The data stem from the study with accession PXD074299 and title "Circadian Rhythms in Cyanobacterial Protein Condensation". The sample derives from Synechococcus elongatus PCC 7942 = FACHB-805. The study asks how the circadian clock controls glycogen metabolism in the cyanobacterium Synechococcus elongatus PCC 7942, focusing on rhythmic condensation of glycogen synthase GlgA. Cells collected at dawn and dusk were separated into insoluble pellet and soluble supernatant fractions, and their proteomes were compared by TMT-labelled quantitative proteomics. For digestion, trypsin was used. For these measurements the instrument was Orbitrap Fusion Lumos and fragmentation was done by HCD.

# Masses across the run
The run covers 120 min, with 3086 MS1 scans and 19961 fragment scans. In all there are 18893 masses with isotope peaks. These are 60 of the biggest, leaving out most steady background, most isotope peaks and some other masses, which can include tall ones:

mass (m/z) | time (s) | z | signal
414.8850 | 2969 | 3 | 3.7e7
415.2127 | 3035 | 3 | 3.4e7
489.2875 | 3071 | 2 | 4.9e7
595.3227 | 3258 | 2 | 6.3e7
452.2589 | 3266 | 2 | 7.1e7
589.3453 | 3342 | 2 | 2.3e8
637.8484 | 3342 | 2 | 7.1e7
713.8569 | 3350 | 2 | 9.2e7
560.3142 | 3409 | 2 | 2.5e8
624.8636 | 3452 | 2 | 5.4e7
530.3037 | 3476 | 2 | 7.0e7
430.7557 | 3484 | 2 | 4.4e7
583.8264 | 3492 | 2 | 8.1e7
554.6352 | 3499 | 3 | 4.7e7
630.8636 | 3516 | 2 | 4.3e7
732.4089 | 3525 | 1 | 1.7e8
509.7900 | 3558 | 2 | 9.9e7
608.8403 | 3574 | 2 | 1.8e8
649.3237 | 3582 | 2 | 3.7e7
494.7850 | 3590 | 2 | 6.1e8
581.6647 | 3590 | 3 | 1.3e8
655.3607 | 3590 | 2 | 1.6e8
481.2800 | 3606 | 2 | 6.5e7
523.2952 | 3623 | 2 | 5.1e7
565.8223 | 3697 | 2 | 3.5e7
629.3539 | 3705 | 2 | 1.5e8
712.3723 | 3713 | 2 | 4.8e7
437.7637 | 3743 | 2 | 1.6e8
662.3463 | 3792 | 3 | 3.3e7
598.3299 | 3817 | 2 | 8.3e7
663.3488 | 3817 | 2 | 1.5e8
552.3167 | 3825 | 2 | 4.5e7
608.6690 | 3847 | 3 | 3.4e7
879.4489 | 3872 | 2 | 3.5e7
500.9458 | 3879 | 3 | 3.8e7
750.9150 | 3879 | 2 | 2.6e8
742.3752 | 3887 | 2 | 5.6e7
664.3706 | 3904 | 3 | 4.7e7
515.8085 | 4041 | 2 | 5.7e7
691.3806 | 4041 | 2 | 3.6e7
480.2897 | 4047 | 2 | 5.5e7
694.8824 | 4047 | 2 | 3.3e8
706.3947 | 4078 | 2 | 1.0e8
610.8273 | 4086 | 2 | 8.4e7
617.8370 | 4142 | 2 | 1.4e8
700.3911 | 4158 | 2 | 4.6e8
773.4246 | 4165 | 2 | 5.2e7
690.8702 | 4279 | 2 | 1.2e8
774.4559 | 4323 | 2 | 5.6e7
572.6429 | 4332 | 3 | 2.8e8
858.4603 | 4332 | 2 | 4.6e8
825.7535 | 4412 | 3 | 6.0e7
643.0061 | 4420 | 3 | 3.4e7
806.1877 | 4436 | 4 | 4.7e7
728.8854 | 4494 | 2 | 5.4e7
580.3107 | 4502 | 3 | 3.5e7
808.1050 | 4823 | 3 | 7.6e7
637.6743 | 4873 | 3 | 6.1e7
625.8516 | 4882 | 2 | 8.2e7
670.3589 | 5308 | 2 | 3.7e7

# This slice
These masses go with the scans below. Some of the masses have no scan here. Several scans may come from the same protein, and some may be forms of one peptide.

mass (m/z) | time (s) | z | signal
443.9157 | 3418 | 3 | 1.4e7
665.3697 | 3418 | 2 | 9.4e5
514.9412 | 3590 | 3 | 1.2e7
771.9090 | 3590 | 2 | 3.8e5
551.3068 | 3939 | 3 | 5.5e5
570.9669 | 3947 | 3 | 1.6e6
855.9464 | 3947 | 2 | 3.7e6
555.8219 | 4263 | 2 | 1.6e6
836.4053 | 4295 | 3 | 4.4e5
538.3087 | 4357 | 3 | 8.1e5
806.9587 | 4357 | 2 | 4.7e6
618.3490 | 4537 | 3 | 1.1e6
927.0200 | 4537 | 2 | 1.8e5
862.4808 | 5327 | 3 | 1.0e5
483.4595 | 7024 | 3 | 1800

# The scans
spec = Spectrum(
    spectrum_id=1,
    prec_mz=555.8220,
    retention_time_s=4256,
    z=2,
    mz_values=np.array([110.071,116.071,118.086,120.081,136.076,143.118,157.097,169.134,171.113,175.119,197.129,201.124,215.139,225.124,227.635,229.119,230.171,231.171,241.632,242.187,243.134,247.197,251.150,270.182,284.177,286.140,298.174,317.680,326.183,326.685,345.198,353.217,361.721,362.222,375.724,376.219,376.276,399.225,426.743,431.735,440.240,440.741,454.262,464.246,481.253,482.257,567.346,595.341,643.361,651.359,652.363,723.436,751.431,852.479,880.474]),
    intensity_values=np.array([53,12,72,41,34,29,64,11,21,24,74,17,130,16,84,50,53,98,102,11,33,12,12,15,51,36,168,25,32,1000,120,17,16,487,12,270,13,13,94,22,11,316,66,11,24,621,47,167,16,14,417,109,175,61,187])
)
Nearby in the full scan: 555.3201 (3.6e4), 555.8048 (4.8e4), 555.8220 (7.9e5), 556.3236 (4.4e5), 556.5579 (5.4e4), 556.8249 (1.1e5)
First choice: [+229.1629]-DHLGVEIV
Reliability: 99%
What each peak is: {"110.071": "immonium H", "118.086": "y1", "143.118": "internal-LG-CO", "157.097": "internal-GV", "171.113": "internal-LG", "201.124": "internal-VE-CO", "215.139": "internal-EI-CO", "225.124": "internal-EI-H2O", "229.119": "internal-VE", "230.171": "whole tag", "231.171": "y2", "243.134": "internal-EI", "251.150": "internal-HL", "270.182": "internal-LGV", "286.140": "internal-GVE", "317.680": "b4-H2O++", "326.685": "b4++", "345.198": "b1", "376.219": "b5++", "399.225": "internal-LGVE", "431.735": "b6-H2O++", "440.741": "b6++", "454.262": "a2", "464.246": "b2-H2O", "482.257": "b2", "567.346": "a3", "595.341": "b3", "652.363": "b4", "723.436": "a5", "751.431": "b5", "852.479": "a6", "880.474": "b6"}

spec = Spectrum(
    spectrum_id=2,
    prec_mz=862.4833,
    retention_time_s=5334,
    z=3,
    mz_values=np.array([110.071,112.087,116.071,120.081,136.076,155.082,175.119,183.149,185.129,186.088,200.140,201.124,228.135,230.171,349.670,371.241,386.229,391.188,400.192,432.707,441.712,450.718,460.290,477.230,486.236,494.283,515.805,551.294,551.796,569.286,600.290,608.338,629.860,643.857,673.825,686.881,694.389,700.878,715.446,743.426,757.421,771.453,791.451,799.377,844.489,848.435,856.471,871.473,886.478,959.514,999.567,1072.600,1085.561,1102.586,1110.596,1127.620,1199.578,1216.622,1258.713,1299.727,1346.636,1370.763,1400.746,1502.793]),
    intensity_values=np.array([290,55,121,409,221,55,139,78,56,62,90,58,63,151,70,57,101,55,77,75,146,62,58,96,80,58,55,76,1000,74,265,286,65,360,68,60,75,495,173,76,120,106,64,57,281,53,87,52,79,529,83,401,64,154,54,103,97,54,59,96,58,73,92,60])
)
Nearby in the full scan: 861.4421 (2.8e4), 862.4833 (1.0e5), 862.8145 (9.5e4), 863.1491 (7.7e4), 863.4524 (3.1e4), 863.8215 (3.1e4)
First choice: [+229.1629]-RTPGFAGADLANLLN[+0.9840]EAAILTAR
Reliability: 99%
What each peak is: {"112.087": "immonium R-NH3", "120.081": "immonium F", "155.082": "internal-PG", "175.119": "y1", "185.129": "internal-LA", "186.088": "internal-AN", "200.140": "internal-NL-CO", "228.135": "internal-NL", "230.171": "whole tag", "460.290": "y4", "494.283": "b8++", "551.796": "b9++", "608.338": "b10++", "643.857": "b11++", "700.878": "b12++", "715.446": "y7", "757.421": "b13++", "844.489": "y8", "856.471": "p-H2O+++", "871.473": "b15++", "959.514": "y9", "1072.600": "y10", "1085.561": "b9-NH3", "1102.586": "b9", "1299.727": "y12", "1370.763": "y13", "1400.746": "b12"}

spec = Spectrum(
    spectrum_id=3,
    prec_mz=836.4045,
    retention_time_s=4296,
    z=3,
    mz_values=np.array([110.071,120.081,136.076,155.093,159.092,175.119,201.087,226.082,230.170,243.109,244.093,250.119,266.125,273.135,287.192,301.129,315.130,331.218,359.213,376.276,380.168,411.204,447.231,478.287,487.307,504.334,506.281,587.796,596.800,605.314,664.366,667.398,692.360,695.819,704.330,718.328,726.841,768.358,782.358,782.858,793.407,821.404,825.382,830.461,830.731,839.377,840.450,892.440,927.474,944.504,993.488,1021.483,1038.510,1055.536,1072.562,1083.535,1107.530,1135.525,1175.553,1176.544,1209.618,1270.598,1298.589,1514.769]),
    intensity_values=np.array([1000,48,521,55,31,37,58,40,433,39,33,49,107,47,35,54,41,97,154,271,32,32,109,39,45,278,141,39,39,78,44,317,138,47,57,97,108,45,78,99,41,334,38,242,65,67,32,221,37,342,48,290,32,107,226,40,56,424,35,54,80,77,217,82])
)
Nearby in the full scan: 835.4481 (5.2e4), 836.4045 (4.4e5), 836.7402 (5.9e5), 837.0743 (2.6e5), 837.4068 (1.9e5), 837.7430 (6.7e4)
First choice: [+229.1629]-EFWEAENYHQNYYQK[+229.1629]
Reliability: 99%
What each peak is: {"110.071": "immonium H", "120.081": "immonium F", "136.076": "immonium Y", "159.092": "immonium W", "201.087": "internal-EA", "226.082": "internal-EN-H2O", "230.170": "whole tag", "243.109": "internal-QN", "244.093": "internal-EN", "266.125": "internal-HQ", "273.135": "internal-YH-CO", "301.129": "internal-YH", "315.130": "internal-AEN", "331.218": "a1", "359.213": "b1", "376.276": "y1", "380.168": "internal-HQN", "478.287": "a2", "487.307": "y2-NH3", "504.334": "y2", "506.281": "b2", "596.800": "y7-NH3++", "605.314": "y7++", "664.366": "a3", "667.398": "y3", "692.360": "b3", "718.328": "b9++", "782.358": "b10++", "782.858": "b10++ isotope", "793.407": "a4", "821.404": "b4", "830.461": "y4", "830.731": "p-NH3+++", "839.377": "b11++", "892.440": "b5", "927.474": "y5-NH3", "944.504": "y5", "993.488": "a6", "1021.483": "b6", "1055.536": "y6-NH3", "1072.562": "y6", "1107.530": "a7", "1135.525": "b7", "1209.618": "y7", "1270.598": "a8", "1298.589": "b8"}

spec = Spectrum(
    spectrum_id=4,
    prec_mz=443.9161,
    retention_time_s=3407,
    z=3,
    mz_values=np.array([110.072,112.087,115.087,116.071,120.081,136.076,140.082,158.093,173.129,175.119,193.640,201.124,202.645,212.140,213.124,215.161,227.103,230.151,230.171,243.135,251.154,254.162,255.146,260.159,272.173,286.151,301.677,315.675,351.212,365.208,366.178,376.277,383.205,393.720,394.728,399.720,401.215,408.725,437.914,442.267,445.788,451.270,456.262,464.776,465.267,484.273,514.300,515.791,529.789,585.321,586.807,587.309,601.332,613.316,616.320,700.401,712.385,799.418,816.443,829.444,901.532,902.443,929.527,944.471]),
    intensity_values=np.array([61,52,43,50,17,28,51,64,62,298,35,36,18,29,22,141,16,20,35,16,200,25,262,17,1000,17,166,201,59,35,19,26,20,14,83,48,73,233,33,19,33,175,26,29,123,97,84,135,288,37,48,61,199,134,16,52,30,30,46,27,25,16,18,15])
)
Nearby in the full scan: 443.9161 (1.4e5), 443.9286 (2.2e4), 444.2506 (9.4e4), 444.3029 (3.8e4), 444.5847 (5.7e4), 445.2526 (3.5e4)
First choice: [+229.1629]-RDEVSLEPR
Reliability: 99%
What each peak is: {"112.087": "immonium R-NH3", "158.093": "y1-NH3", "173.129": "internal-SL-CO", "175.119": "y1", "193.640": "b1++", "201.124": "internal-SL", "227.103": "internal-EP", "230.171": "whole tag", "243.135": "internal-LE", "251.154": "b2++", "254.162": "y2-H2O", "255.146": "y2-NH3", "272.173": "y2", "315.675": "b3++", "365.208": "b4++", "383.205": "y3-H2O", "399.720": "b5-H2O++", "401.215": "y3", "408.725": "b5++", "437.914": "p-H2O+++", "456.262": "b6-H2O++", "465.267": "b6++", "484.273": "b2-NH3", "514.300": "y4", "529.789": "b7++", "601.332": "y5", "613.316": "b3-NH3", "700.401": "y6", "712.385": "b4-NH3", "799.418": "b5-NH3", "816.443": "b5", "829.444": "y7", "901.532": "a6", "929.527": "b6", "944.471": "y8"}

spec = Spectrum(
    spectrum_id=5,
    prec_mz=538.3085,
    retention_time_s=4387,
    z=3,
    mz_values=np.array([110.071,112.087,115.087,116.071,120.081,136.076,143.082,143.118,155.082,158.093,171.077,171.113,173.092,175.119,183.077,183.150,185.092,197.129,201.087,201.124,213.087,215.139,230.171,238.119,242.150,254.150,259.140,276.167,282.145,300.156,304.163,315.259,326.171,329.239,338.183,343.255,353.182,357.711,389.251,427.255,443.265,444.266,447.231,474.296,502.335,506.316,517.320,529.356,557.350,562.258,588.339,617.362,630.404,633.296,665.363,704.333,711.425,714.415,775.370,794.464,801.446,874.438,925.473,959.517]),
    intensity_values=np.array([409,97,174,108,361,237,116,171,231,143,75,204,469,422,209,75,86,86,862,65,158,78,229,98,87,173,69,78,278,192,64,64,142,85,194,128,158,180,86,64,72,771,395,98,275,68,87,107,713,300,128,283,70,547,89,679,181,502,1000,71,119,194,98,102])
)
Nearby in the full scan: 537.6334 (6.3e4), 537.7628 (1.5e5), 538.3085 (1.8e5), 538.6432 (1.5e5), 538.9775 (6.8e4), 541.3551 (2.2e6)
First choice: [+229.1629]-VDLPGTSPDLITR
Reliability: 99%
What each peak is: {"112.087": "immonium R-NH3", "158.093": "y1-NH3", "175.119": "y1", "230.171": "whole tag", "259.140": "y2-NH3", "276.167": "y2", "326.171": "internal-DLP", "329.239": "b1", "357.711": "y6++", "389.251": "y3", "444.266": "b2", "502.335": "y4", "529.356": "a3", "557.350": "b3", "617.362": "y5", "711.425": "b5", "714.415": "y6", "794.464": "b6-H2O", "801.446": "y7", "959.517": "y9"}

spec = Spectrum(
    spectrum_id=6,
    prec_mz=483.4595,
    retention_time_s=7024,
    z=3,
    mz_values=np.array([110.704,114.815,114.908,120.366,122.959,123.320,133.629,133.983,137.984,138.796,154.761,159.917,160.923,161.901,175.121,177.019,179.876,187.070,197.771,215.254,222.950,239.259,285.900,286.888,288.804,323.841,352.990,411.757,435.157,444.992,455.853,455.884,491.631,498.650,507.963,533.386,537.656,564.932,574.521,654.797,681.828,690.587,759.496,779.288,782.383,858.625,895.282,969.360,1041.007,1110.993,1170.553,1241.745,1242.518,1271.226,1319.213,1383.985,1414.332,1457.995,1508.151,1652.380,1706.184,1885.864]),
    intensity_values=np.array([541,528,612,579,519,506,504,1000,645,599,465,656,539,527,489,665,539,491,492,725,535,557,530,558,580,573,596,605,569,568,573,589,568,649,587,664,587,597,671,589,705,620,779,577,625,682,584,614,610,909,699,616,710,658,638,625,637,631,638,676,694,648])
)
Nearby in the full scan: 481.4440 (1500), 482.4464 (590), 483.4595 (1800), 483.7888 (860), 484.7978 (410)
First choice: none found

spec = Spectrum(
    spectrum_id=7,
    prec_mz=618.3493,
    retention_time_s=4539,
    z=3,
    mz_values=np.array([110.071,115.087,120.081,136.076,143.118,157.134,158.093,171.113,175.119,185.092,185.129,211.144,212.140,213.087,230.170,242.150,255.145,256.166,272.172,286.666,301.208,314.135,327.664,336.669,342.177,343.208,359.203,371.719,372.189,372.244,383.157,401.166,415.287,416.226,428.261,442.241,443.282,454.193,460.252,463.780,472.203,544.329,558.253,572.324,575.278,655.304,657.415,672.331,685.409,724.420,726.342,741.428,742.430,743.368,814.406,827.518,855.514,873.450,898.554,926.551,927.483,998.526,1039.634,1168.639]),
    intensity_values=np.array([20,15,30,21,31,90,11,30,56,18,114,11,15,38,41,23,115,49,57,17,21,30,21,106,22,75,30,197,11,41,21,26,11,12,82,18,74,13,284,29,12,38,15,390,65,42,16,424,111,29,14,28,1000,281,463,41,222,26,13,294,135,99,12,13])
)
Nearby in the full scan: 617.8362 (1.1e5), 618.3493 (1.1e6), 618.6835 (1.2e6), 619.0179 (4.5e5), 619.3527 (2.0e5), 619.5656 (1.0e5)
First choice: [+229.1629]-AAAELGLAIAAPDTSPR
Reliability: 99%
What each peak is: {"143.118": "internal-LG-CO", "157.134": "internal-LA-CO", "158.093": "y1-NH3", "171.113": "internal-LG", "175.119": "y1", "185.092": "internal-SP", "185.129": "internal-LA", "213.087": "internal-PD", "230.170": "whole tag", "242.150": "internal-GLA", "255.145": "y2-NH3", "256.166": "internal-AIA", "272.172": "y2", "301.208": "b1", "314.135": "internal-PDT", "327.664": "y6-H2O++", "336.669": "y6++", "342.177": "y3-NH3", "359.203": "y3", "372.189": "y7++", "372.244": "b2", "401.166": "internal-PDTS", "415.287": "a3", "442.241": "y4-H2O", "443.282": "b3", "460.252": "y4", "544.329": "a4", "558.253": "y5-NH3", "572.324": "b4", "575.278": "y5", "655.304": "y6-NH3", "657.415": "a5", "672.331": "y6", "685.409": "b5", "724.420": "b6-H2O", "726.342": "y7-NH3", "742.430": "b6", "743.368": "y7", "814.406": "y8", "827.518": "a7", "855.514": "b7", "898.554": "a8", "926.551": "b8", "927.483": "y9", "998.526": "y10", "1039.634": "b9", "1168.639": "y12"}

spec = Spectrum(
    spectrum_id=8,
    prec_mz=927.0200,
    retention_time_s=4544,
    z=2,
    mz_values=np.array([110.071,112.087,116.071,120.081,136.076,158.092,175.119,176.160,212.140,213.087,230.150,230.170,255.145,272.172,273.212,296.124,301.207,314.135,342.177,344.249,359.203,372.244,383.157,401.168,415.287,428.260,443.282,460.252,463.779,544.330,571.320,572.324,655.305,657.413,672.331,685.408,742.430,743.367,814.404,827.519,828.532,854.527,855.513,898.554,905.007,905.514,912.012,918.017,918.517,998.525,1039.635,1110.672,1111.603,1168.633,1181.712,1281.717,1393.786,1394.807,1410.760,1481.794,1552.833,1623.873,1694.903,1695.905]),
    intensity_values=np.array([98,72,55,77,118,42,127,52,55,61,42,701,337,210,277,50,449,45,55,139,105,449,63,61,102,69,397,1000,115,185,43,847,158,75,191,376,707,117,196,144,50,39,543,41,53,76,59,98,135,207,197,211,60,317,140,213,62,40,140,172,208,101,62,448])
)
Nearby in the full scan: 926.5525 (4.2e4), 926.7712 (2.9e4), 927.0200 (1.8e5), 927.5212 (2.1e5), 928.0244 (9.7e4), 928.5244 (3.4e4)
Same neutral mass as scan 7, at another charge and at about the same time. Recurring here: scan 7's y2, y3, y4, y6, y7, y8, y10 and y12.
First choice: [+229.1629]-AAAELGLAIAAPDTSPR
Reliability: 99%
What each peak is: {"112.087": "immonium R-NH3", "158.092": "y1-NH3", "175.119": "y1", "213.087": "internal-PD", "230.170": "whole tag", "255.145": "y2-NH3", "272.172": "y2", "273.212": "a1", "296.124": "internal-PDT-H2O", "301.207": "b1", "314.135": "internal-PDT", "342.177": "y3-NH3", "344.249": "a2", "359.203": "y3", "372.244": "b2", "401.168": "internal-PDTS", "415.287": "a3", "443.282": "b3", "460.252": "y4", "544.330": "a4", "572.324": "b4", "655.305": "y6-NH3", "657.413": "a5", "672.331": "y6", "685.408": "b5", "742.430": "b6", "743.367": "y7", "814.404": "y8", "827.519": "a7", "828.532": "a7 isotope", "855.513": "b7", "918.017": "p-H2O++", "918.517": "p-H2O++ isotope", "998.525": "y10", "1039.635": "b9", "1110.672": "b10", "1111.603": "y11", "1168.633": "y12", "1181.712": "b11", "1281.717": "y13", "1393.786": "b13", "1394.807": "b13 isotope", "1410.760": "y14", "1481.794": "y15", "1552.833": "y16"}

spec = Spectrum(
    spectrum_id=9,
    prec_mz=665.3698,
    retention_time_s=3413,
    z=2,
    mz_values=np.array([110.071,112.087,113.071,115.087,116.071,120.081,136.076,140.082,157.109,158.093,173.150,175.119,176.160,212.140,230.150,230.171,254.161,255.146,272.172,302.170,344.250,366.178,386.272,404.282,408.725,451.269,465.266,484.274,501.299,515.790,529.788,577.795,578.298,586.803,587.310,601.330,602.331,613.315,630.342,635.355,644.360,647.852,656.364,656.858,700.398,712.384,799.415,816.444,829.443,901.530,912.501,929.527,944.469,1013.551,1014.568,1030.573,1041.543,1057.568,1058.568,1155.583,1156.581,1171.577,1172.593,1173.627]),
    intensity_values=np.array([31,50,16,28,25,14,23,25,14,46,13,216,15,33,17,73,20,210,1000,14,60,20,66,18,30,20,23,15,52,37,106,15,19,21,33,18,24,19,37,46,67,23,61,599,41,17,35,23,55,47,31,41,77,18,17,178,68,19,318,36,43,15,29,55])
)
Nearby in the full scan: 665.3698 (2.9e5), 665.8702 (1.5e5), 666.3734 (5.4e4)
The same neutral mass as scan 4, in a different charge state and at about the same time. Shared peaks include that scan's b6++, b7++, y1, y2, y5, y6, y7 and y8.
First choice: [+229.1629]-RDEVSLEPR
Reliability: 99%
What each peak is: {"112.087": "immonium R-NH3", "157.109": "y1-H2O", "158.093": "y1-NH3", "175.119": "y1", "230.171": "whole tag", "254.161": "y2-H2O", "255.146": "y2-NH3", "272.172": "y2", "386.272": "b1", "408.725": "b5++", "465.266": "b6++", "484.274": "b2-NH3", "501.299": "b2", "529.788": "b7++", "601.330": "y5", "613.315": "b3-NH3", "630.342": "b3", "656.364": "p-H2O++", "656.858": "p-NH3++", "700.398": "y6", "712.384": "b4-NH3", "799.415": "b5-NH3", "816.444": "b5", "829.443": "y7", "901.530": "a6", "912.501": "b6-NH3", "929.527": "b6", "944.469": "y8", "1030.573": "a7", "1041.543": "b7-NH3", "1058.568": "b7"}

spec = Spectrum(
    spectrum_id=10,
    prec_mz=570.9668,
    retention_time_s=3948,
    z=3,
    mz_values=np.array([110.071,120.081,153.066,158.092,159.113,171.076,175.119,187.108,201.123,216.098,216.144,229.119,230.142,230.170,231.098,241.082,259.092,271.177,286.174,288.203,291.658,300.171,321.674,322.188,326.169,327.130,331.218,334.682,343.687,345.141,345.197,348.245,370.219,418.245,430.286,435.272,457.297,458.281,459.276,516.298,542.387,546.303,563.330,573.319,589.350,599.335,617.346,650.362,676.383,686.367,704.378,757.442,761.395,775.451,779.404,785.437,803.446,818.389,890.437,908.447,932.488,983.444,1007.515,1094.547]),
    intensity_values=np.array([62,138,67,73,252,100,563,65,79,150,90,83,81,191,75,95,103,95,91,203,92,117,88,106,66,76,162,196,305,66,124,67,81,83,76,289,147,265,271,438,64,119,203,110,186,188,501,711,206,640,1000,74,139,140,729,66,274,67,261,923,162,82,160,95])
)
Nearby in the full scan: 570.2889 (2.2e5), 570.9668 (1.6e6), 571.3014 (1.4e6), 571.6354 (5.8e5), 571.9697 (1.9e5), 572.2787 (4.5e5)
First choice: [+229.1629]-TQGTSVEESQFLR
Reliability: 99%
What each peak is: {"120.081": "immonium F", "158.092": "y1-NH3", "159.113": "internal-SV-CO", "175.119": "y1", "187.108": "internal-SV", "201.123": "internal-VE-CO", "216.098": "internal-SQ", "229.119": "internal-VE", "230.170": "whole tag", "231.098": "internal-EE-CO", "241.082": "internal-EE-H2O", "259.092": "internal-EE", "271.177": "y2-NH3", "288.203": "y2", "327.130": "internal-ESQ-H2O", "331.218": "b1", "345.141": "internal-ESQ", "418.245": "y3-NH3", "435.272": "y3", "459.276": "b2", "516.298": "b3", "546.303": "y4-NH3", "563.330": "y4", "589.350": "a4", "599.335": "b4-H2O", "617.346": "b4", "650.362": "y5", "676.383": "a5", "686.367": "b5-H2O", "704.378": "b5", "761.395": "y6-H2O", "775.451": "a6", "779.404": "y6", "785.437": "b6-H2O", "803.446": "b6", "890.437": "y7-H2O", "908.447": "y7", "932.488": "b7", "1007.515": "y8", "1094.547": "y9"}

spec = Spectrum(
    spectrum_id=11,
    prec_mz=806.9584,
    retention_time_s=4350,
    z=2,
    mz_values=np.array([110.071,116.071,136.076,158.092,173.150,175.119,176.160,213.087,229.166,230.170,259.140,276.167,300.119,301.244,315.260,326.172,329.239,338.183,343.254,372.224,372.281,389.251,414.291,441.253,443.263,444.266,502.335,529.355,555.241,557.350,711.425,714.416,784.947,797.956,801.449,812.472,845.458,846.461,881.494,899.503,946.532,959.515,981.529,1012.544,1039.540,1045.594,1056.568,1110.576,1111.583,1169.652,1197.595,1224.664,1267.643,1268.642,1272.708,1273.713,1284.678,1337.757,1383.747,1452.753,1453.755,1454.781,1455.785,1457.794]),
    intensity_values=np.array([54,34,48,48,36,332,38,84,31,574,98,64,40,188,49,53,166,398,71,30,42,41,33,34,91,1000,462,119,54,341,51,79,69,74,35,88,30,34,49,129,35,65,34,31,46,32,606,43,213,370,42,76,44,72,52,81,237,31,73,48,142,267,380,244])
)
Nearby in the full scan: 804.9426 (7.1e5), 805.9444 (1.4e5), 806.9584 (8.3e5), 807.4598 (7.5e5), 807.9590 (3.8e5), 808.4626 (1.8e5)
Same neutral mass as scan 5, at another charge. Shared peaks include scan 5's b5, y1, y2, y3, y4, y6, y7 and y9.
First choice: [+229.1629]-VDLPGTSPDLITR
Reliability: 99%
What each peak is: {"158.092": "y1-NH3", "175.119": "y1", "213.087": "internal-PD", "230.170": "whole tag", "259.140": "y2-NH3", "276.167": "y2", "300.119": "internal-SPD", "301.244": "a1", "326.172": "internal-DLP", "329.239": "b1", "372.224": "y3-NH3", "389.251": "y3", "444.266": "b2", "502.335": "y4", "529.355": "a3", "555.241": "internal-PGTSPD", "557.350": "b3", "711.425": "b5", "714.416": "y6", "797.956": "p-H2O++", "801.449": "y7", "812.472": "b6", "881.494": "b7-H2O", "899.503": "b7", "959.515": "y9", "1039.540": "y10-NH3", "1056.568": "y10", "1111.583": "b9", "1169.652": "y11", "1224.664": "b10", "1267.643": "y12-NH3", "1284.678": "y12", "1337.757": "b11"}

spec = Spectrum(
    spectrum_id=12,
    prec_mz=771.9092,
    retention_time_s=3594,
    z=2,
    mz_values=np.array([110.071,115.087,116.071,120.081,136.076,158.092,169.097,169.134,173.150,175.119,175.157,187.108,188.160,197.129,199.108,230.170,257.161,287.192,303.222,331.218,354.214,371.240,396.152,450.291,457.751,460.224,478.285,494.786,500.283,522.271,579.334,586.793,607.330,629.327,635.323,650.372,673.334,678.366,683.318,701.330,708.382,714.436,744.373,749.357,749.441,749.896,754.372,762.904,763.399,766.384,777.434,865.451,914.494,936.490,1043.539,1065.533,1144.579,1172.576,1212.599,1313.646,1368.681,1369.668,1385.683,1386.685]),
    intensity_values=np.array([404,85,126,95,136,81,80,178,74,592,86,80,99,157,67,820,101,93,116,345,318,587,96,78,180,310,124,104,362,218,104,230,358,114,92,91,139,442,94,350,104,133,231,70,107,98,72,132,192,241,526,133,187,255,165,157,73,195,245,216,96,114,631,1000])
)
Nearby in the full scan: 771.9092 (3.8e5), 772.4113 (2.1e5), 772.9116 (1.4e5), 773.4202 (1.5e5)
First choice: [+229.1629]-TFEAVHEEPVR
Reliability: 99%
What each peak is: {"110.071": "immonium H", "120.081": "immonium F", "158.092": "y1-NH3", "169.134": "internal-PV-CO", "175.119": "y1", "197.129": "internal-PV", "230.170": "whole tag", "257.161": "y2-NH3", "303.222": "a1", "331.218": "b1", "354.214": "y3-NH3", "371.240": "y3", "396.152": "internal-HEE", "450.291": "a2", "457.751": "b6++", "478.285": "b2", "500.283": "y4", "522.271": "b7++", "579.334": "a3", "586.793": "b8++", "607.330": "b3", "629.327": "y5", "635.323": "b9++", "650.372": "a4", "678.366": "b4", "749.357": "y6-NH3", "749.441": "a5", "762.904": "p-H2O++", "763.399": "p-NH3++", "766.384": "y6", "777.434": "b5", "865.451": "y7", "914.494": "b6", "936.490": "y8", "1043.539": "b7", "1065.533": "y9", "1144.579": "a8", "1172.576": "b8", "1212.599": "y10"}

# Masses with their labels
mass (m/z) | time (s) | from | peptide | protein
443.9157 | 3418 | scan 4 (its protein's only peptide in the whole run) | [+229.1629]-RDEVSLEPR | upp (rests on one peptide)
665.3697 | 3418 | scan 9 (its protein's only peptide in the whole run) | [+229.1629]-RDEVSLEPR | upp (rests on one peptide)
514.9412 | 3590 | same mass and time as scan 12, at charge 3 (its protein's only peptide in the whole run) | [+229.1629]-TFEAVHEEPVR | DUF3086 domain-containing protein (Q31RA7) (rests on one peptide)
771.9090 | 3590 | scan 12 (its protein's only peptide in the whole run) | [+229.1629]-TFEAVHEEPVR | DUF3086 domain-containing protein (Q31RA7) (rests on one peptide)
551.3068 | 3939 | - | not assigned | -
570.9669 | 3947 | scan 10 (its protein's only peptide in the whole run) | [+229.1629]-TQGTSVEESQFLR | Uncharacterized protein (Q8GIS8) (rests on one peptide)
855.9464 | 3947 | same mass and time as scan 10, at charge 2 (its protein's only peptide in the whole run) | [+229.1629]-TQGTSVEESQFLR | Uncharacterized protein (Q8GIS8) (rests on one peptide)
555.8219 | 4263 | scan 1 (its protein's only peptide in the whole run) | [+229.1629]-DHLGVEIV | ndhJ (rests on one peptide)
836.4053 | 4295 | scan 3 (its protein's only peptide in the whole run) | [+229.1629]-EFWEAENYHQNYYQK[+229.1629] | msrA (rests on one peptide)
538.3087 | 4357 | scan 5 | [+229.1629]-VDLPGTSPDLITR | ftsH
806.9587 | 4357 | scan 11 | [+229.1629]-VDLPGTSPDLITR | ftsH
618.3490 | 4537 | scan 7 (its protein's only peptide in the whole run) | [+229.1629]-AAAELGLAIAAPDTSPR | S-formylglutathione hydrolase (Q31R29) (rests on one peptide)
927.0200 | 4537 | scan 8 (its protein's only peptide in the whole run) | [+229.1629]-AAAELGLAIAAPDTSPR | S-formylglutathione hydrolase (Q31R29) (rests on one peptide)
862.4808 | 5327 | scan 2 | [+229.1629]-RTPGFAGADLANLLN[+0.9840]EAAILTAR | ftsH
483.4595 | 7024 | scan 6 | not assigned | -

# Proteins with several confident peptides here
- Scans 2, 5 and 11: 2 peptides of ATP-dependent zinc metalloprotease FtsH (ftsH, Q31PP7). These scans cover residues 88-100 and 374-396 of its 630 residues.